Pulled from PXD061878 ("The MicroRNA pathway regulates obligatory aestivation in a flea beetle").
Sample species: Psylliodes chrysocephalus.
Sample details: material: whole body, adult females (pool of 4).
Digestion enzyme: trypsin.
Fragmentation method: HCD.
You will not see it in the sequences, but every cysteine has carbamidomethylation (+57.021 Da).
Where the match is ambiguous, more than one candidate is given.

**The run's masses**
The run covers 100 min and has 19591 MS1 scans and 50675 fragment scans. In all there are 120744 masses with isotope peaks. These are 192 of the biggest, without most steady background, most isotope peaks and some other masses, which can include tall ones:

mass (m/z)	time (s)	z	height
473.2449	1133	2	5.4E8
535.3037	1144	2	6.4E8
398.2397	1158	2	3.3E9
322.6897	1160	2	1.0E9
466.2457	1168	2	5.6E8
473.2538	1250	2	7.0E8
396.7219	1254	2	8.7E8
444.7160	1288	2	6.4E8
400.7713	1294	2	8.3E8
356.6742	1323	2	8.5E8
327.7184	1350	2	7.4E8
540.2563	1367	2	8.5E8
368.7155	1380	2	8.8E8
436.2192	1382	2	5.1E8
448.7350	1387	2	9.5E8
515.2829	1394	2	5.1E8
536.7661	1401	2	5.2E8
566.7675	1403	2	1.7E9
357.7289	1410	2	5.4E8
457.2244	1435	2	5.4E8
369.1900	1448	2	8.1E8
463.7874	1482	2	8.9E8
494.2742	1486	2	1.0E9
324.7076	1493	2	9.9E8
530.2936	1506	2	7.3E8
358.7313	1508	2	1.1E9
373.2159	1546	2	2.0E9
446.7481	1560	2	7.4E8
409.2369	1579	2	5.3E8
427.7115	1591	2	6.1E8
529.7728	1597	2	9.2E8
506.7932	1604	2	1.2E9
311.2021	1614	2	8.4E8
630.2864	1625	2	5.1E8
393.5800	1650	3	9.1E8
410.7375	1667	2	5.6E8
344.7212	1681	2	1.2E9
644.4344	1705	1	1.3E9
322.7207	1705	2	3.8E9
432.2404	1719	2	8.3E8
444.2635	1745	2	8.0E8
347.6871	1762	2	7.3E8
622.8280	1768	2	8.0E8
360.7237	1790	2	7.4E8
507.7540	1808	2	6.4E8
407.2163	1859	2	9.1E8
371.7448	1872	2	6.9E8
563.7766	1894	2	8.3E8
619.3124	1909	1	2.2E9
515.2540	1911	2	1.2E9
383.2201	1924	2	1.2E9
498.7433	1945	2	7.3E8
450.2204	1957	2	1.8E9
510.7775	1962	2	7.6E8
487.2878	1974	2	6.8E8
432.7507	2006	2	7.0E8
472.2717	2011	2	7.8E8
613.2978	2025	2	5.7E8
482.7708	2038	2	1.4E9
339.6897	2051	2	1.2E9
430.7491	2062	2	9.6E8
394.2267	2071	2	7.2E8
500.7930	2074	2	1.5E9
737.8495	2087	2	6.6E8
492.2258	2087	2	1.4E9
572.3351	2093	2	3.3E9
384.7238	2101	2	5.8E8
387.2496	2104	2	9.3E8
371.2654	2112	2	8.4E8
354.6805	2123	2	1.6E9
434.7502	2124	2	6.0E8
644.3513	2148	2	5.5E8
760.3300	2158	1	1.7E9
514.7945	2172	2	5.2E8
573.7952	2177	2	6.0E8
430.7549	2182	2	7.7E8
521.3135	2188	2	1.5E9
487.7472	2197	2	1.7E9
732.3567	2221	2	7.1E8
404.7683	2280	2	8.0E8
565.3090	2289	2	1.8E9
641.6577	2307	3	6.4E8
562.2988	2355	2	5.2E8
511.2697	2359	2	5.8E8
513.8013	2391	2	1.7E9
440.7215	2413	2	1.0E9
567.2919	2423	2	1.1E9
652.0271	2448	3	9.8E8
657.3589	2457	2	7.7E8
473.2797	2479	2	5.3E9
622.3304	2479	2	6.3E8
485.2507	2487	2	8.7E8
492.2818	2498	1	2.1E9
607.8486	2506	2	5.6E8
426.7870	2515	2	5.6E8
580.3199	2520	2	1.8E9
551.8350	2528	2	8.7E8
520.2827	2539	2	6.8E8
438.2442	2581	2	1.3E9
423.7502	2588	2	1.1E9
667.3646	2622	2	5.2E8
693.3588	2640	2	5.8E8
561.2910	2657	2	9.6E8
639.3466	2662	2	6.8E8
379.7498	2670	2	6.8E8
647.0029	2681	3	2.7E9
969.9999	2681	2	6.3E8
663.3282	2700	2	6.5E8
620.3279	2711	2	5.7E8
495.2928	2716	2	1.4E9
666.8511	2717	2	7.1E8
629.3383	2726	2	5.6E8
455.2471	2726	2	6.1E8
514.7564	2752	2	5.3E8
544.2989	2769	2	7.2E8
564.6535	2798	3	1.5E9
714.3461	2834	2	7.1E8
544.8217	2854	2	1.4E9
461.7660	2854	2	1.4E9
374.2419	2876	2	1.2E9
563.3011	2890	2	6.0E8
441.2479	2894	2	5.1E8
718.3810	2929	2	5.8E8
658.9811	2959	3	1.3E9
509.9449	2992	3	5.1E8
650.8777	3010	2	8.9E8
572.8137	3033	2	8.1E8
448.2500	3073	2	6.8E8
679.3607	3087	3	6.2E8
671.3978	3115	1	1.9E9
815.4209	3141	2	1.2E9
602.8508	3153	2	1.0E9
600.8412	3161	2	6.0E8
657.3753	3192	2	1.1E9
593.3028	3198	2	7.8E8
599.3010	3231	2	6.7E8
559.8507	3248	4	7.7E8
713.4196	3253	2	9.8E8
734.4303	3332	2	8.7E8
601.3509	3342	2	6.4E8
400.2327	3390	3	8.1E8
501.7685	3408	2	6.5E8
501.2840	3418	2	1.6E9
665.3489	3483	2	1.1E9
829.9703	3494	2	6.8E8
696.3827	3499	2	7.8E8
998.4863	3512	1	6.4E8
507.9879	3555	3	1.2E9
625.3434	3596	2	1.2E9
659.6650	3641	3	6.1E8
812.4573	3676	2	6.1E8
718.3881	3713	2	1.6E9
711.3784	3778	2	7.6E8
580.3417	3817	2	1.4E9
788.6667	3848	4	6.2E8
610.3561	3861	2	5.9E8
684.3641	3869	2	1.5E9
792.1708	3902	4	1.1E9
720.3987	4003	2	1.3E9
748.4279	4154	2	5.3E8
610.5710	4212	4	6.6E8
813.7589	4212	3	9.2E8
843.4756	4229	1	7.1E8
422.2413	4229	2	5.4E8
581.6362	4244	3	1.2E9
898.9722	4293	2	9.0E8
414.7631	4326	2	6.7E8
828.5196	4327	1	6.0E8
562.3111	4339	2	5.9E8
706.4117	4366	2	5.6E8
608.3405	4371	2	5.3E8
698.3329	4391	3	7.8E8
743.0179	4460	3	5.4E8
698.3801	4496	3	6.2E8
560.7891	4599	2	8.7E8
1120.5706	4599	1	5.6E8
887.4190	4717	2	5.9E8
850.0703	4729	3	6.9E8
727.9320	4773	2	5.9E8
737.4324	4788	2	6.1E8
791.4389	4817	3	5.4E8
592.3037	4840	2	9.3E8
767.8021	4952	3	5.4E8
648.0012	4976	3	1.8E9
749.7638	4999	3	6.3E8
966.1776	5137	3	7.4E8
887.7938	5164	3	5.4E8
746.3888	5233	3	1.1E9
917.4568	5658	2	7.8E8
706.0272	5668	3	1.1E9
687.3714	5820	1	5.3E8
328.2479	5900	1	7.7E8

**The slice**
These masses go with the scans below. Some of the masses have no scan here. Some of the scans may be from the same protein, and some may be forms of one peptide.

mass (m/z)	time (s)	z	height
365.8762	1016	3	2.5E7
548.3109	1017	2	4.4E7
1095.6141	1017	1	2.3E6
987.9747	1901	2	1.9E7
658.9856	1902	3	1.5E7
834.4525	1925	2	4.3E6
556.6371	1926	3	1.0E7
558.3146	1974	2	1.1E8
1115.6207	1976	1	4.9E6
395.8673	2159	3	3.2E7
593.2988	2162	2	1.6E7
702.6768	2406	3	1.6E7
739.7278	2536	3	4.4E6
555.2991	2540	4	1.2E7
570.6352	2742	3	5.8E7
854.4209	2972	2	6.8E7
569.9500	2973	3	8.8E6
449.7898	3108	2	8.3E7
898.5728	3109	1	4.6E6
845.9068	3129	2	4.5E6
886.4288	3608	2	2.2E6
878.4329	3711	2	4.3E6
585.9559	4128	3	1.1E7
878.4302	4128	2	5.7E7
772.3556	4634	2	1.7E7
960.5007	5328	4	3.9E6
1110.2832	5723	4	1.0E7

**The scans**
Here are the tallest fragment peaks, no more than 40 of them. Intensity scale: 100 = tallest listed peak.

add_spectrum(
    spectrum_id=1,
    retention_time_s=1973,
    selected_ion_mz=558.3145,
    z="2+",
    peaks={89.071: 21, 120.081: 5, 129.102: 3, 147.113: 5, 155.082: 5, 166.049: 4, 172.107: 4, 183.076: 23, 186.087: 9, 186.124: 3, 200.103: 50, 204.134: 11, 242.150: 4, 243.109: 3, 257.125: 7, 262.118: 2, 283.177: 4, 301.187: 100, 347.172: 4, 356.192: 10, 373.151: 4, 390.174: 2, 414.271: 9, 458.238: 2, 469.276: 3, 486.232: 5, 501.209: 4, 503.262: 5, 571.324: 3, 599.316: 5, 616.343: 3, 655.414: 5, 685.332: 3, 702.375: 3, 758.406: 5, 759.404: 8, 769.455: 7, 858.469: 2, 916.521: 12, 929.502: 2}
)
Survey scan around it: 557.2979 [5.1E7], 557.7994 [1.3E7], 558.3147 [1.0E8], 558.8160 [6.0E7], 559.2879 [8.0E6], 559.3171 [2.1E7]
Fragment assignments:
- y1, 147.11
- y2, 204.13
- y3, 301.19
- y4, 414.27
- y7, 655.41
- y8, 769.46
- y9, 916.52
- b2, 200.10
- b3, 347.17
- y1-H2O, 129.10
- y2-H2O, 186.12
- y3-H2O, 283.18
- b2-NH3, 183.08
- b5-NH3, 501.21
- b7-NH3, 685.33
- a2, 172.11
- int(PG), 155.08
- int(GAL), 242.15
- int(NGA), 243.11
- int(FN), 262.12
- int(NGAL), 356.19
- int(QFN), 390.17
- immonium F, 120.08
Matches:
1. AQFNGALIPGK | very strong, 99%
Protein: Farnesoic acid O-methyl transferase domain-containing protein (PSYICH_LOCUS7491, A0A9P0CVC4)

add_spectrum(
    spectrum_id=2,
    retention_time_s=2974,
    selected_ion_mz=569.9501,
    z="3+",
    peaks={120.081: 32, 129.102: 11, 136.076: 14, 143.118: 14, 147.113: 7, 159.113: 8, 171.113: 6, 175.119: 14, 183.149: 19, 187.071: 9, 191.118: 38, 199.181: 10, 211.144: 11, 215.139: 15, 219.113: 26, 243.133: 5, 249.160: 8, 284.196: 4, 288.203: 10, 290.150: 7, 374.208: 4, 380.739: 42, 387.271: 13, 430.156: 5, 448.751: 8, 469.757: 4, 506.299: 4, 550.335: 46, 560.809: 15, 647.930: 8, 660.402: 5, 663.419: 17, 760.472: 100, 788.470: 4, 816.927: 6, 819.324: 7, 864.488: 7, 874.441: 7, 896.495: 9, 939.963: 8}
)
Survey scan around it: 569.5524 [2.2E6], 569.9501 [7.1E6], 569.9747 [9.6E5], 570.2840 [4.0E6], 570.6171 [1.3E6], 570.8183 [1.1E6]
Fragment assignments:
- y1, 175.12
- y2, 288.20
- y3, 387.27
- y4, 550.34
- y5, 663.42
- y6, 760.47
- y6++, 380.74
- b2, 219.11
- b3, 290.15
- b9, 819.32
- a2, 191.12
- int(PL-CO), 183.15
- int(GE), 187.07
- int(PL), 211.14
- int(PLY), 374.21
- immonium F, 120.08
- immonium Y, 136.08
Matches:
1. AFAGGEDNGEPLYVIR | very strong, 99%
Protein: Farnesoic acid O-methyl transferase domain-containing protein (PSYICH_LOCUS7491, A0A9P0CVC4)

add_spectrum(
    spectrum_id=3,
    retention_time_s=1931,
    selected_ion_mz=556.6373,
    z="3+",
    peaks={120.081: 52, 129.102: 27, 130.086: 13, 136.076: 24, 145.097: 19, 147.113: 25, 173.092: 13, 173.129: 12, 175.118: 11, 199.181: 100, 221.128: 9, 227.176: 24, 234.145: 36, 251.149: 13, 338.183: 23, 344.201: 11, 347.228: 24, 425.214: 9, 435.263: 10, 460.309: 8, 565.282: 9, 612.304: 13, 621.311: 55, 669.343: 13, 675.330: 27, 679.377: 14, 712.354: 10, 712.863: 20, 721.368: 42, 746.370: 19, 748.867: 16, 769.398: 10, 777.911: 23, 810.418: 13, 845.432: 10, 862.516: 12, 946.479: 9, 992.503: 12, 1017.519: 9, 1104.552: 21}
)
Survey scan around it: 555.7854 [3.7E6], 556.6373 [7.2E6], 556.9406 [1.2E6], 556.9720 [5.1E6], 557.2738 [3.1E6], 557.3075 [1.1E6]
Fragment assignments:
- y1, 147.11
- y2, 234.15
- y3, 347.23
- y4, 460.31
- y8, 946.48
- y9, 1017.52
- y10, 1104.55
- y11++, 621.31
- y13++, 721.37
- y14++, 777.91
- b2, 227.18
- y1-H2O, 129.10
- y1-NH3, 130.09
- y11-H2O++, 612.30
- y12-NH3++, 669.34
- y13-H2O++, 712.35
- y13-NH3++, 712.86
- y14-NH3++, 769.40
- a2, 199.18
- int(IH), 251.15
- int(SIH), 338.18
- int(SIHS), 425.21
Matches:
1. LLSIHSADENQIISK | very strong, 99%
Protein: C-type lectin domain-containing protein (PSYICH_LOCUS3182, A0A9P0CPQ3)
Likely interfering peptide: ATFYGHFVAGEDQVK, 3+, precursor 556.94. Ions: b2 173.09, y6 675.33, y7 746.37, y8 845.43, y9 992.50

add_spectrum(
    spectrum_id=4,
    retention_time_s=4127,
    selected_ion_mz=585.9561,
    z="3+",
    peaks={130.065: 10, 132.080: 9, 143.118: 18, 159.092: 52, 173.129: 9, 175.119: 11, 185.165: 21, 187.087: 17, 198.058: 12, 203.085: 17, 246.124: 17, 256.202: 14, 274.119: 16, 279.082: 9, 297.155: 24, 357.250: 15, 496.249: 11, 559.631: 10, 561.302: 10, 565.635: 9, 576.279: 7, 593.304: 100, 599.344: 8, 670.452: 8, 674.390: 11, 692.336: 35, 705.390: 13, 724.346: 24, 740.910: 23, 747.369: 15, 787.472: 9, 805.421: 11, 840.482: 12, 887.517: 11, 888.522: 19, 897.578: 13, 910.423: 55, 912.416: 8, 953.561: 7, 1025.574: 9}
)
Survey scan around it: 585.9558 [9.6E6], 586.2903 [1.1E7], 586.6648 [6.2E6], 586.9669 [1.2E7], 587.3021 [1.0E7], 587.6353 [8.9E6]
Fragment assignments:
- y1, 175.12
- y4, 496.25
- y5, 593.30
- y5++, 297.16
- y6, 724.35
- y7, 910.42
- b7, 747.37
- y5-NH3, 576.28
- a2, 185.17
- immonium W, 159.09
Matches:
1. LVDGTNFVWMPYGTR | strong, 90%
Protein: C-type lectin domain-containing protein (PSYICH_LOCUS3182, A0A9P0CPQ3)

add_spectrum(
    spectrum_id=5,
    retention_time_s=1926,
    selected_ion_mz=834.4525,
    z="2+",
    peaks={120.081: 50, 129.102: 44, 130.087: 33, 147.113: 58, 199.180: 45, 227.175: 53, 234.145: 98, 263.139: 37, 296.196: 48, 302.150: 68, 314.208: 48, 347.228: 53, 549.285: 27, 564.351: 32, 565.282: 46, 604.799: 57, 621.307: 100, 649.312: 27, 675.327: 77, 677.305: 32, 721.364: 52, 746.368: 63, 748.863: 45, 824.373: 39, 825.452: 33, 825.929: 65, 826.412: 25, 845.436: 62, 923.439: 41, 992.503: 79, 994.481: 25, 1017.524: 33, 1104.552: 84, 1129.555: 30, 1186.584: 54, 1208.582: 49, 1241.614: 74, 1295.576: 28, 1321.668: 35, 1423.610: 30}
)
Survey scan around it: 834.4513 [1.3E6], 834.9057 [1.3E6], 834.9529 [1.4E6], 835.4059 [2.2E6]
Same neutral mass as scan 3, in a different charge state and at about the same time. Recurring here: that scan's b2, y1, y2, y3, y9, y10, y11++ and y13++.
Fragment assignments:
- y1, 147.11
- y2, 234.15
- y3, 347.23
- y9, 1017.52
- y10, 1104.55
- y11, 1241.61
- y11++, 621.31
- y13++, 721.36
- b2, 227.18
- b3, 314.21
- b5, 564.35
- b11, 1208.58
- b11++, 604.80
- b12, 1321.67
- y1-H2O, 129.10
- y1-NH3, 130.09
- b3-H2O, 296.20
- a2, 199.18
- prec-H2O++, 825.45
- prec-NH3++, 825.93
Matches:
1. LLSIHSADENQIISK | very strong, 99%
Protein: C-type lectin domain-containing protein (PSYICH_LOCUS3182, A0A9P0CPQ3)
Likely interfering peptide: ATFYGHFVAGEDQVK, 2+, precursor 834.90. Ions: y6 675.33, b6 677.31, y7 746.37, b7 824.37, y8 845.44, b8 923.44, y9 992.50, b9 994.48, y10 1129.56, y11 1186.58, b12 1295.58

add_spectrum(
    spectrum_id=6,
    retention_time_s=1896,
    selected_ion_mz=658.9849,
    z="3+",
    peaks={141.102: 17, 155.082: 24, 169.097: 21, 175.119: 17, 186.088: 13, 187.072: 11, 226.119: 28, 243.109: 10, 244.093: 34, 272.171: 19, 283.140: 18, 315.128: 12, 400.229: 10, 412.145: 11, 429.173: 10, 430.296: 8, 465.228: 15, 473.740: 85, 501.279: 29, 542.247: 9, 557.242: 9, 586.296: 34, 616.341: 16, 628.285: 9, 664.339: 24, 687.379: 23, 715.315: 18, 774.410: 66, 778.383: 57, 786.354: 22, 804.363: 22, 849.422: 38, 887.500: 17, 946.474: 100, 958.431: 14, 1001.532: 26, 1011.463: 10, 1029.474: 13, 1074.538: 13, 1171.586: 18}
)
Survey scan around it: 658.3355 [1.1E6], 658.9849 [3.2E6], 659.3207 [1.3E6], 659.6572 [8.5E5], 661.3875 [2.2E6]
Fragment assignments:
- y1, 175.12
- y2, 272.17
- y3, 400.23
- y4, 501.28
- y5, 664.34
- y6, 778.38
- y7, 849.42
- y8, 946.47
- y8++, 473.74
- y10, 1074.54
- y11, 1171.59
- y11++, 586.30
- b3, 186.09
- b11, 804.36
- b13, 958.43
- b14, 1029.47
- y8-NH3++, 465.23
- b8-H2O, 557.24
- b9-H2O, 628.29
- b10-H2O, 715.32
- b11-H2O, 786.35
- b14-H2O, 1011.46
- int(AP-CO), 141.10
- int(PG), 155.08
- int(AP), 169.10
- int(QP), 226.12
- int(GGAG), 243.11
- int(PAN), 283.14
Matches:
1. AGGAGGGFASAPGAPANYTQPR | very strong, 99%
Protein: Farnesoic acid O-methyl transferase domain-containing protein (PSYICH_LOCUS7491, A0A9P0CVC4)

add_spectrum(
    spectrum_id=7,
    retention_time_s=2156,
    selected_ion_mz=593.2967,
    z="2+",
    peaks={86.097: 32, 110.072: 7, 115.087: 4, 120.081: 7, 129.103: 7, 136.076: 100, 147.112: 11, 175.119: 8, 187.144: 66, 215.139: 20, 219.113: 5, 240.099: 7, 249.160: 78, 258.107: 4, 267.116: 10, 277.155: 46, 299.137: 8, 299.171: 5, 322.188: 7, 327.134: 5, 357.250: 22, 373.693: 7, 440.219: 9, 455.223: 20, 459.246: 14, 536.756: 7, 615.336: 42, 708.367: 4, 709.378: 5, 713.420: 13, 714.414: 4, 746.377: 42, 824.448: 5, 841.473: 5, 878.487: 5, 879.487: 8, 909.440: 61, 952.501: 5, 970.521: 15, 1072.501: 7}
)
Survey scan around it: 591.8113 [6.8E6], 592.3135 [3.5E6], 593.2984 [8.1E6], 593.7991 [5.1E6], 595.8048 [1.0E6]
Fragment assignments:
- y1, 175.12
- y2, 322.19
- y3, 459.25
- y5, 615.34
- y6, 746.38
- y6++, 373.69
- y7, 909.44
- y7++, 455.22
- y8, 1072.50
- y8++, 536.76
- b2, 277.16
- b3, 440.22
- a2, 249.16
- int(YY-CO), 299.14
- int(YY), 327.13
- immonium L/I, 86.10
- immonium H, 110.07
- immonium F, 120.08
- immonium Y, 136.08
Matches:
1. LYYMGVHFR | very strong, 99%
Protein: C-type lectin domain-containing protein (PSYICH_LOCUS3182, A0A9P0CPQ3)

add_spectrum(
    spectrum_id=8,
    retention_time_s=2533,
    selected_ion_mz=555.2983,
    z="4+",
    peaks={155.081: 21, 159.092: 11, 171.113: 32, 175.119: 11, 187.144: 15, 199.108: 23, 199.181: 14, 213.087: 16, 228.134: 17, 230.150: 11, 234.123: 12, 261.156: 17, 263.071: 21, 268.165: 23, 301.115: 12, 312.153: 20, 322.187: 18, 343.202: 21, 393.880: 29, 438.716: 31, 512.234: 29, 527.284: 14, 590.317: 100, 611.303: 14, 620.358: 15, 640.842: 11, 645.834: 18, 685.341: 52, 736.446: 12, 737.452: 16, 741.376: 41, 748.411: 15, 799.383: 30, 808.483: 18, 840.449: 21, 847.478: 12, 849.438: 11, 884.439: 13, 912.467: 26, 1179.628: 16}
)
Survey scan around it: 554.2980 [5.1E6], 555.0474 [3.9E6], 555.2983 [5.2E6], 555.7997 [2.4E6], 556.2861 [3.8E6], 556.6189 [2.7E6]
Fragment assignments:
- y1, 175.12
- y2, 322.19
- y5, 685.34
- y6, 799.38
- y7, 912.47
- y10, 1179.63
- y10++, 590.32
- y10+++, 393.88
- y11++, 640.84
- b2, 230.15
- b7, 741.38
- b8, 840.45
- int(PG), 155.08
- int(VA), 171.11
- int(PT), 199.11
- int(PD), 213.09
- int(LN), 228.13
- int(PGI), 268.17
- int(PDV), 312.15
- int(PDVAE), 512.23
- int(PDVAEV), 611.30
Matches:
1. TKPDVAEVPTPGILNPHEFR at M+1 | very strong, 99%
Protein: Farnesoic acid O-methyl transferase domain-containing protein (PSYICH_LOCUS7491, A0A9P0CVC4)

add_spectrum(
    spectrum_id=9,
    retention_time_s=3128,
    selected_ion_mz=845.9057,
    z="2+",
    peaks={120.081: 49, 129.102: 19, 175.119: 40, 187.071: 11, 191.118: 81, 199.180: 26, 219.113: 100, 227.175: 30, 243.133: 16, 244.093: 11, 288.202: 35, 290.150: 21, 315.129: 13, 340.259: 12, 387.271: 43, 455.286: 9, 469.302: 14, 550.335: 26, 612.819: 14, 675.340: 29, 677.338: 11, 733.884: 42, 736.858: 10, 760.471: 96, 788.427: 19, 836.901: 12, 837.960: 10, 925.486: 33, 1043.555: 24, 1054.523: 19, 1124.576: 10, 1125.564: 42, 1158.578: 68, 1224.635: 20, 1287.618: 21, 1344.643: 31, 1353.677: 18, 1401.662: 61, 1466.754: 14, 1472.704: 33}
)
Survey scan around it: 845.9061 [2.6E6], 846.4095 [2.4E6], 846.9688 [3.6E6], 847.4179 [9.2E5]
Relative to scan 2, the neutral mass is about 17.03 Da lighter. Recurring here: that scan's b2, b3, y1, y2, y3, y4 and y6.
Fragment assignments:
- y1, 175.12
- y2, 288.20
- y3, 387.27
- y4, 550.34
- y6, 760.47
- y9, 1043.56
- y10, 1158.58
- y11, 1287.62
- y12, 1344.64
- y13, 1401.66
- y14, 1472.70
- y14++, 736.86
- b2, 219.11
- b3, 290.15
- a2, 191.12
- prec-H2O++, 836.90
- int(GE), 187.07
- int(GGE), 244.09
- int(AGGE), 315.13
- immonium F, 120.08
Matches:
1. AFAGGEDN[Ammonia-loss]GEPLYVIR | moderate, 70%
2. another sequence or form | very weak, 30%
Protein: Farnesoic acid O-methyl transferase domain-containing protein (PSYICH_LOCUS7491, A0A9P0CVC4), if the peptide is right

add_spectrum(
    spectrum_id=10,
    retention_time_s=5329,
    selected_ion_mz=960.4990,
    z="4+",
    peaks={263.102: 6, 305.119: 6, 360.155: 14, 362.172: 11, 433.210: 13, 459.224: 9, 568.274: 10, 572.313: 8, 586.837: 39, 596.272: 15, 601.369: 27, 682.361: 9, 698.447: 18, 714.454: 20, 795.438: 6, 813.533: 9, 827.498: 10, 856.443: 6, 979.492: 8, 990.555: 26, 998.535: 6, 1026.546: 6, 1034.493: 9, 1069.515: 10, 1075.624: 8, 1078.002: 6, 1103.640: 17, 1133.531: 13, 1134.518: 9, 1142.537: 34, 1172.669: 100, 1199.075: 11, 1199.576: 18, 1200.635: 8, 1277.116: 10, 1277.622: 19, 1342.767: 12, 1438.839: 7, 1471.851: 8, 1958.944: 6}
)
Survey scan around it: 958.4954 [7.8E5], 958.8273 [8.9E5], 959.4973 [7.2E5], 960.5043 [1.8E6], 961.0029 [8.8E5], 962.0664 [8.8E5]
Fragment assignments:
- y6, 601.37
- y7, 714.45
- y8, 813.53
- y10, 1075.62
- y11, 1172.67
- y11++, 586.84
- y13, 1342.77
- b2, 263.10
- b3, 362.17
- b4, 433.21
- b5, 596.27
- b18++, 1034.49
- b19++, 1078.00
- b20++, 1142.54
- b21++, 1199.08
- b23++, 1277.12
- b19-NH3++, 1069.52
- b20-H2O++, 1133.53
- a5, 568.27
- int(PDF), 360.16
- int(PDFV), 459.22
- b21++ M+1, 1199.58
- b23++ M+1, 1277.62
Matches:
1. FDVAYPYGDKHEIFNSLASEIVGIPDFVLGQVGIK at M+1 | strong, 90%
Protein: Protein windbeutel (PSYICH_LOCUS12319, A0A9P0D4E4)

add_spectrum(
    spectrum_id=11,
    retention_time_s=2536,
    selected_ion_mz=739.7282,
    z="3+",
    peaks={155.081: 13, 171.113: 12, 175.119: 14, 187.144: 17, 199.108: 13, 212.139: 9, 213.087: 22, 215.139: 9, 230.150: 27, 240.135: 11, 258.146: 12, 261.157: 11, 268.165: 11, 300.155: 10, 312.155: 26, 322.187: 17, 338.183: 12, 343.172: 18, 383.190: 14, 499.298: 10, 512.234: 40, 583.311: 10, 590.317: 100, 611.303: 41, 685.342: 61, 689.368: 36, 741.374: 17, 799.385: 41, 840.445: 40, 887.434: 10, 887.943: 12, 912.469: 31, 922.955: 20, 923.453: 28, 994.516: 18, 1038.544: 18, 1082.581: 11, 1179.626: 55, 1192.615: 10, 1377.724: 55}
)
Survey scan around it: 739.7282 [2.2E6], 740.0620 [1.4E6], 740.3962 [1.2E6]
Fragment assignments:
- y1, 175.12
- y2, 322.19
- y5, 685.34
- y5++, 343.17
- y6, 799.39
- y7, 912.47
- y9, 1082.58
- y10, 1179.63
- y10++, 590.32
- y12, 1377.72
- y12++, 689.37
- y18++, 994.52
- b2, 230.15
- b7, 741.37
- b8, 840.45
- b10, 1038.54
- b12, 1192.62
- b2-H2O, 212.14
- int(PG), 155.08
- int(VA), 171.11
- int(PT), 199.11
- int(PD), 213.09
- int(PGI), 268.17
- int(VAE), 300.16
- int(PDV), 312.16
- int(PDVA), 383.19
- int(PDVAE), 512.23
- int(PDVAEV), 611.30
Matches:
1. TKPDVAEVPTPGILNPHEFR | very strong, 99%
Protein: Farnesoic acid O-methyl transferase domain-containing protein (PSYICH_LOCUS7491, A0A9P0CVC4)

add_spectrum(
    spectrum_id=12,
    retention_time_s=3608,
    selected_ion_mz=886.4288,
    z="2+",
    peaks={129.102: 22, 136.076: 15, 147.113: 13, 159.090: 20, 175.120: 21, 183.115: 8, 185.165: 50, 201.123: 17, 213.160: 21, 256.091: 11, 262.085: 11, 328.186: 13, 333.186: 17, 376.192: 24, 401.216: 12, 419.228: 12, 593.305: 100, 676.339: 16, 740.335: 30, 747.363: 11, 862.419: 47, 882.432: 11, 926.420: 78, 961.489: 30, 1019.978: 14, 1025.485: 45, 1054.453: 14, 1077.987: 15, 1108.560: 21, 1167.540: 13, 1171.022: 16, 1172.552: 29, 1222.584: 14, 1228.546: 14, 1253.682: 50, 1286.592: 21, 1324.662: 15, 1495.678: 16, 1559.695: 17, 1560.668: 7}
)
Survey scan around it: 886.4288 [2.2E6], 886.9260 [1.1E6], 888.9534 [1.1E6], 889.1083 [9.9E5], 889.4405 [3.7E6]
Compared with scan 4, the neutral mass is about 16.00 Da heavier. Shared peaks include scan 4's b7, y1 and y5. Moved by the same mass: that scan's y6 to 740.34, y7 to 926.42.
Fragment assignments:
- y1, 175.12
- y3, 333.19
- y5, 593.31
- y6, 740.34
- y7, 926.42
- y8, 1025.49
- y9, 1172.55
- y10, 1286.59
- y13, 1559.70
- b2, 213.16
- b3, 328.19
- b7, 747.36
- y6-CH4SO, 676.34
- y7-CH4SO, 862.42
- y8-CH4SO, 961.49
- y9-CH4SO, 1108.56
- a2, 185.17
- immonium Y, 136.08
- immonium W, 159.09
Matches:
1. LVDGTNFVWM[Oxidation]PYGTR | very strong, 99%
Protein: C-type lectin domain-containing protein (PSYICH_LOCUS3182, A0A9P0CPQ3)

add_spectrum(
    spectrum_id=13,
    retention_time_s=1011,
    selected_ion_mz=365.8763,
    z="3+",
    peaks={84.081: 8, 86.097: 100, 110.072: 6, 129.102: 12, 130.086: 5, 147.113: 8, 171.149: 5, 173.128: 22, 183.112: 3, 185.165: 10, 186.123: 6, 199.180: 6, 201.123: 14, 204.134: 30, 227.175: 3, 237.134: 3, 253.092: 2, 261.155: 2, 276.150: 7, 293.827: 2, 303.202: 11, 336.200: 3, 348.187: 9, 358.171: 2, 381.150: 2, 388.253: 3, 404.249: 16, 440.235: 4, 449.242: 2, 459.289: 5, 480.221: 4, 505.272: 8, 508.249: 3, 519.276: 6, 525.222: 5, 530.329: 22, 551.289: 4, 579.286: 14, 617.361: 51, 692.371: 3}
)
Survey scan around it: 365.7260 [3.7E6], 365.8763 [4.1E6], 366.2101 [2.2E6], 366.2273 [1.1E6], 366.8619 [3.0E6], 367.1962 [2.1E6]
Fragment assignments:
- y1, 147.11
- y2, 204.13
- y3, 303.20
- y4, 404.25
- y9++, 449.24
- b3, 336.20
- b5, 508.25
- b6, 579.29
- b7, 692.37
- y1-H2O, 129.10
- y1-NH3, 130.09
- y2-H2O, 186.12
- y9-H2O++, 440.24
- a2, 171.15
- a6, 551.29
- int(VH), 237.13
- int(HD), 253.09
- int(HDGA), 381.15
- immonium K-NH3, 84.08
- immonium L/I, 86.10
- immonium H, 110.07
Matches:
1. VVHDGALTVGK | very strong, 99%
Protein: Farnesoic acid O-methyl transferase domain-containing protein (PSYICH_LOCUS7491, A0A9P0CVC4)
Likely interfering peptide: ISAAAGIK, 2+, precursor 365.73. Ions: b2 201.12, y4 388.25, y5 459.29, y6 530.33, y7 617.36

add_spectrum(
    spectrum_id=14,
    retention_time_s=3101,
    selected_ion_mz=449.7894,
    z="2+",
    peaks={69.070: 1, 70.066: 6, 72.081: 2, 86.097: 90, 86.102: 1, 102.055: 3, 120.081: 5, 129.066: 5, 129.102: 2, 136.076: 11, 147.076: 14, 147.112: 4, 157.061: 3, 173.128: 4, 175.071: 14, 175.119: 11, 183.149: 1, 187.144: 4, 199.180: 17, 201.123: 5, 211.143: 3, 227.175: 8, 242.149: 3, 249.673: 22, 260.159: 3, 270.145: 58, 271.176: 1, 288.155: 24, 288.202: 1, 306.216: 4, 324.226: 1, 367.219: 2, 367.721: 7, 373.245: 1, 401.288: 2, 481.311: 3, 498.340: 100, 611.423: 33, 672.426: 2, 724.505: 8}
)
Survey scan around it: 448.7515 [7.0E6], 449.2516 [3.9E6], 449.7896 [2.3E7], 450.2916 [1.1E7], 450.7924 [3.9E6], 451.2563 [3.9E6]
Fragment assignments:
- y1, 175.12
- y2, 288.20
- y3, 401.29
- y4, 498.34
- y4++, 249.67
- y5, 611.42
- y5++, 306.22
- y6, 724.51
- b2, 175.07
- b3, 288.16
- y2-NH3, 271.18
- y4-NH3, 481.31
- b2-H2O, 157.06
- b3-H2O, 270.15
- a2, 147.08
- a3, 260.16
- int(SI-CO), 173.13
- int(LP-CO), 183.15
- int(IL-CO), 199.18
- int(SI), 201.12
- int(LP), 211.14
- int(IL), 227.18
- int(ILP), 324.23
- immonium P, 70.07
- immonium L/I, 86.10
Matches:
1. SSILPLLR | very strong, 99%
Protein: C-type lectin domain-containing protein (PSYICH_LOCUS3182, A0A9P0CPQ3)

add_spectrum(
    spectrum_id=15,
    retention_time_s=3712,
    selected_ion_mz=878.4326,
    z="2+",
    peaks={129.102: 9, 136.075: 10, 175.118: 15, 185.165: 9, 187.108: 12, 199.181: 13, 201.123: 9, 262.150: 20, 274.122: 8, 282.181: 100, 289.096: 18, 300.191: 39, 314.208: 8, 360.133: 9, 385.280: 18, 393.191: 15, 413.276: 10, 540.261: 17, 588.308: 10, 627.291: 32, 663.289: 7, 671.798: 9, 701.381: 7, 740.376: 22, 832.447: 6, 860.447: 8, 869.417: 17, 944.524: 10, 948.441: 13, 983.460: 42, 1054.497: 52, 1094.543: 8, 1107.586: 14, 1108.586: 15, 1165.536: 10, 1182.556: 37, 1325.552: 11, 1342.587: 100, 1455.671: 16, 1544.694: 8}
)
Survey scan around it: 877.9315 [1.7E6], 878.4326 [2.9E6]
Fragment assignments:
- y1, 175.12
- y2, 262.15
- y7, 860.45
- y9, 1094.54
- a2, 185.17
- a3, 300.19
- prec-H2O++, 869.42
- immonium Y, 136.08
Matches:
1. VIDNGYSFILQEDSR | weak, 60%
2. another sequence or form | weak, 40%
Protein: Protein windbeutel (PSYICH_LOCUS12319, A0A9P0D4E4), if the peptide is right

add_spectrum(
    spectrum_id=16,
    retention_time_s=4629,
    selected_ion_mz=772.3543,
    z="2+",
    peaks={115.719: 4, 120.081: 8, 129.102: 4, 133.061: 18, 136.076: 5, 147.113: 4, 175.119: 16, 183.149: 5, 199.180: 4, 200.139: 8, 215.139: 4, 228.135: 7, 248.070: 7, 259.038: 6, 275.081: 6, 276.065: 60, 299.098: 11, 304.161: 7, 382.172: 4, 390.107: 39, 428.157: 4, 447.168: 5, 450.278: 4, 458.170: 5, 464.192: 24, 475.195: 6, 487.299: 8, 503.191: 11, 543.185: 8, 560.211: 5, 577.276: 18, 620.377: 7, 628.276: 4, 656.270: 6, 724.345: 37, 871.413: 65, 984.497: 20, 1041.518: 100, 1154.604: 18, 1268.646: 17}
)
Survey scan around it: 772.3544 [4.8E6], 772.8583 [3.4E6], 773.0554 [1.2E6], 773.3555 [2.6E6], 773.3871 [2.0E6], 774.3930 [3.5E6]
Fragment assignments:
- y1, 175.12
- y2, 304.16
- y3, 464.19
- y4, 577.28
- y5, 724.35
- y6, 871.41
- y7, 984.50
- y8, 1041.52
- y9, 1154.60
- y10, 1268.65
- b2, 276.07
- b3, 390.11
- b4, 503.19
- b5, 560.21
- y3-NH3, 447.17
- b5-NH3, 543.19
- b6-NH3, 656.27
- a2, 248.07
- a4, 475.20
- int(NL-CO), 200.14
- int(NL), 228.14
- int(CN), 275.08
- immonium F, 120.08
Matches:
1. DCNLGLFFICER | very strong, 99%
Protein: C-type lectin domain-containing protein (PSYICH_LOCUS3182, A0A9P0CPQ3)

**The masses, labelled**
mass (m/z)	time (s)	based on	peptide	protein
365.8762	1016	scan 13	VVHDGALTVGK	Farnesoic acid O-methyl transferase domain-containing protein (A0A9P0CVC4)
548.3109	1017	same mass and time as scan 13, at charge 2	VVHDGALTVGK	Farnesoic acid O-methyl transferase domain-containing protein (A0A9P0CVC4)
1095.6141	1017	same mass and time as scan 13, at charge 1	VVHDGALTVGK	Farnesoic acid O-methyl transferase domain-containing protein (A0A9P0CVC4)
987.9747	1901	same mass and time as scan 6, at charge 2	AGGAGGGFASAPGAPANYTQPR	Farnesoic acid O-methyl transferase domain-containing protein (A0A9P0CVC4)
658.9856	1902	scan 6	AGGAGGGFASAPGAPANYTQPR	Farnesoic acid O-methyl transferase domain-containing protein (A0A9P0CVC4)
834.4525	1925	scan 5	LLSIHSADENQIISK	C-type lectin domain-containing protein (A0A9P0CPQ3)
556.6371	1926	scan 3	LLSIHSADENQIISK	C-type lectin domain-containing protein (A0A9P0CPQ3)
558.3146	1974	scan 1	AQFNGALIPGK	Farnesoic acid O-methyl transferase domain-containing protein (A0A9P0CVC4)
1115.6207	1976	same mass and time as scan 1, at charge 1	AQFNGALIPGK	Farnesoic acid O-methyl transferase domain-containing protein (A0A9P0CVC4)
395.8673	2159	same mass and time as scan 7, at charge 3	LYYMGVHFR	C-type lectin domain-containing protein (A0A9P0CPQ3)
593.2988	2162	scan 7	LYYMGVHFR	C-type lectin domain-containing protein (A0A9P0CPQ3)
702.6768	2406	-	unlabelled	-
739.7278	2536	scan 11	TKPDVAEVPTPGILNPHEFR	Farnesoic acid O-methyl transferase domain-containing protein (A0A9P0CVC4)
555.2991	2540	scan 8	TKPDVAEVPTPGILNPHEFR at M+1	Farnesoic acid O-methyl transferase domain-containing protein (A0A9P0CVC4)
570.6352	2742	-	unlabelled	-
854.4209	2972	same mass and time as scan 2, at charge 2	AFAGGEDNGEPLYVIR	Farnesoic acid O-methyl transferase domain-containing protein (A0A9P0CVC4)
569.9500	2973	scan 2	AFAGGEDNGEPLYVIR	Farnesoic acid O-methyl transferase domain-containing protein (A0A9P0CVC4)
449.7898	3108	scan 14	SSILPLLR	C-type lectin domain-containing protein (A0A9P0CPQ3)
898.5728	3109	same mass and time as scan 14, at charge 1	SSILPLLR	C-type lectin domain-containing protein (A0A9P0CPQ3)
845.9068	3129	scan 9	AFAGGEDN[Ammonia-loss]GEPLYVIR (uncertain)	Farnesoic acid O-methyl transferase domain-containing protein (A0A9P0CVC4), if the peptide is right
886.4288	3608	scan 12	LVDGTNFVWM[Oxidation]PYGTR	C-type lectin domain-containing protein (A0A9P0CPQ3)
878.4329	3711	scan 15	VIDNGYSFILQEDSR (uncertain)	Protein windbeutel (A0A9P0D4E4), if the peptide is right
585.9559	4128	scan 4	LVDGTNFVWMPYGTR	C-type lectin domain-containing protein (A0A9P0CPQ3)
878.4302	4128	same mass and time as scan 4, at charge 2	LVDGTNFVWMPYGTR	C-type lectin domain-containing protein (A0A9P0CPQ3)
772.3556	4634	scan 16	DCNLGLFFICER	C-type lectin domain-containing protein (A0A9P0CPQ3)
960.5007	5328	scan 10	FDVAYPYGDKHEIFNSLASEIVGIPDFVLGQVGIK at M+1	Protein windbeutel (A0A9P0D4E4)
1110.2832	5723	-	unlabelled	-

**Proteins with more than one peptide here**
- Scans 1, 2, 6, 8, 11 and 13: 5 peptides of Farnesoic acid O-methyl transferase domain-containing protein (PSYICH_LOCUS7491, A0A9P0CVC4). These scans cover residues 68-87, 142-163, 183-209 and 270-280 of its 307 residues. Scan 9 may belong here too.
- Scans 3, 4, 5, 7, 12, 14 and 16: 5 peptides of C-type lectin domain-containing protein (PSYICH_LOCUS3182, A0A9P0CPQ3). These scans cover residues 47-54, 59-67, 84-98, 117-131 and 165-176 of its 187 residues.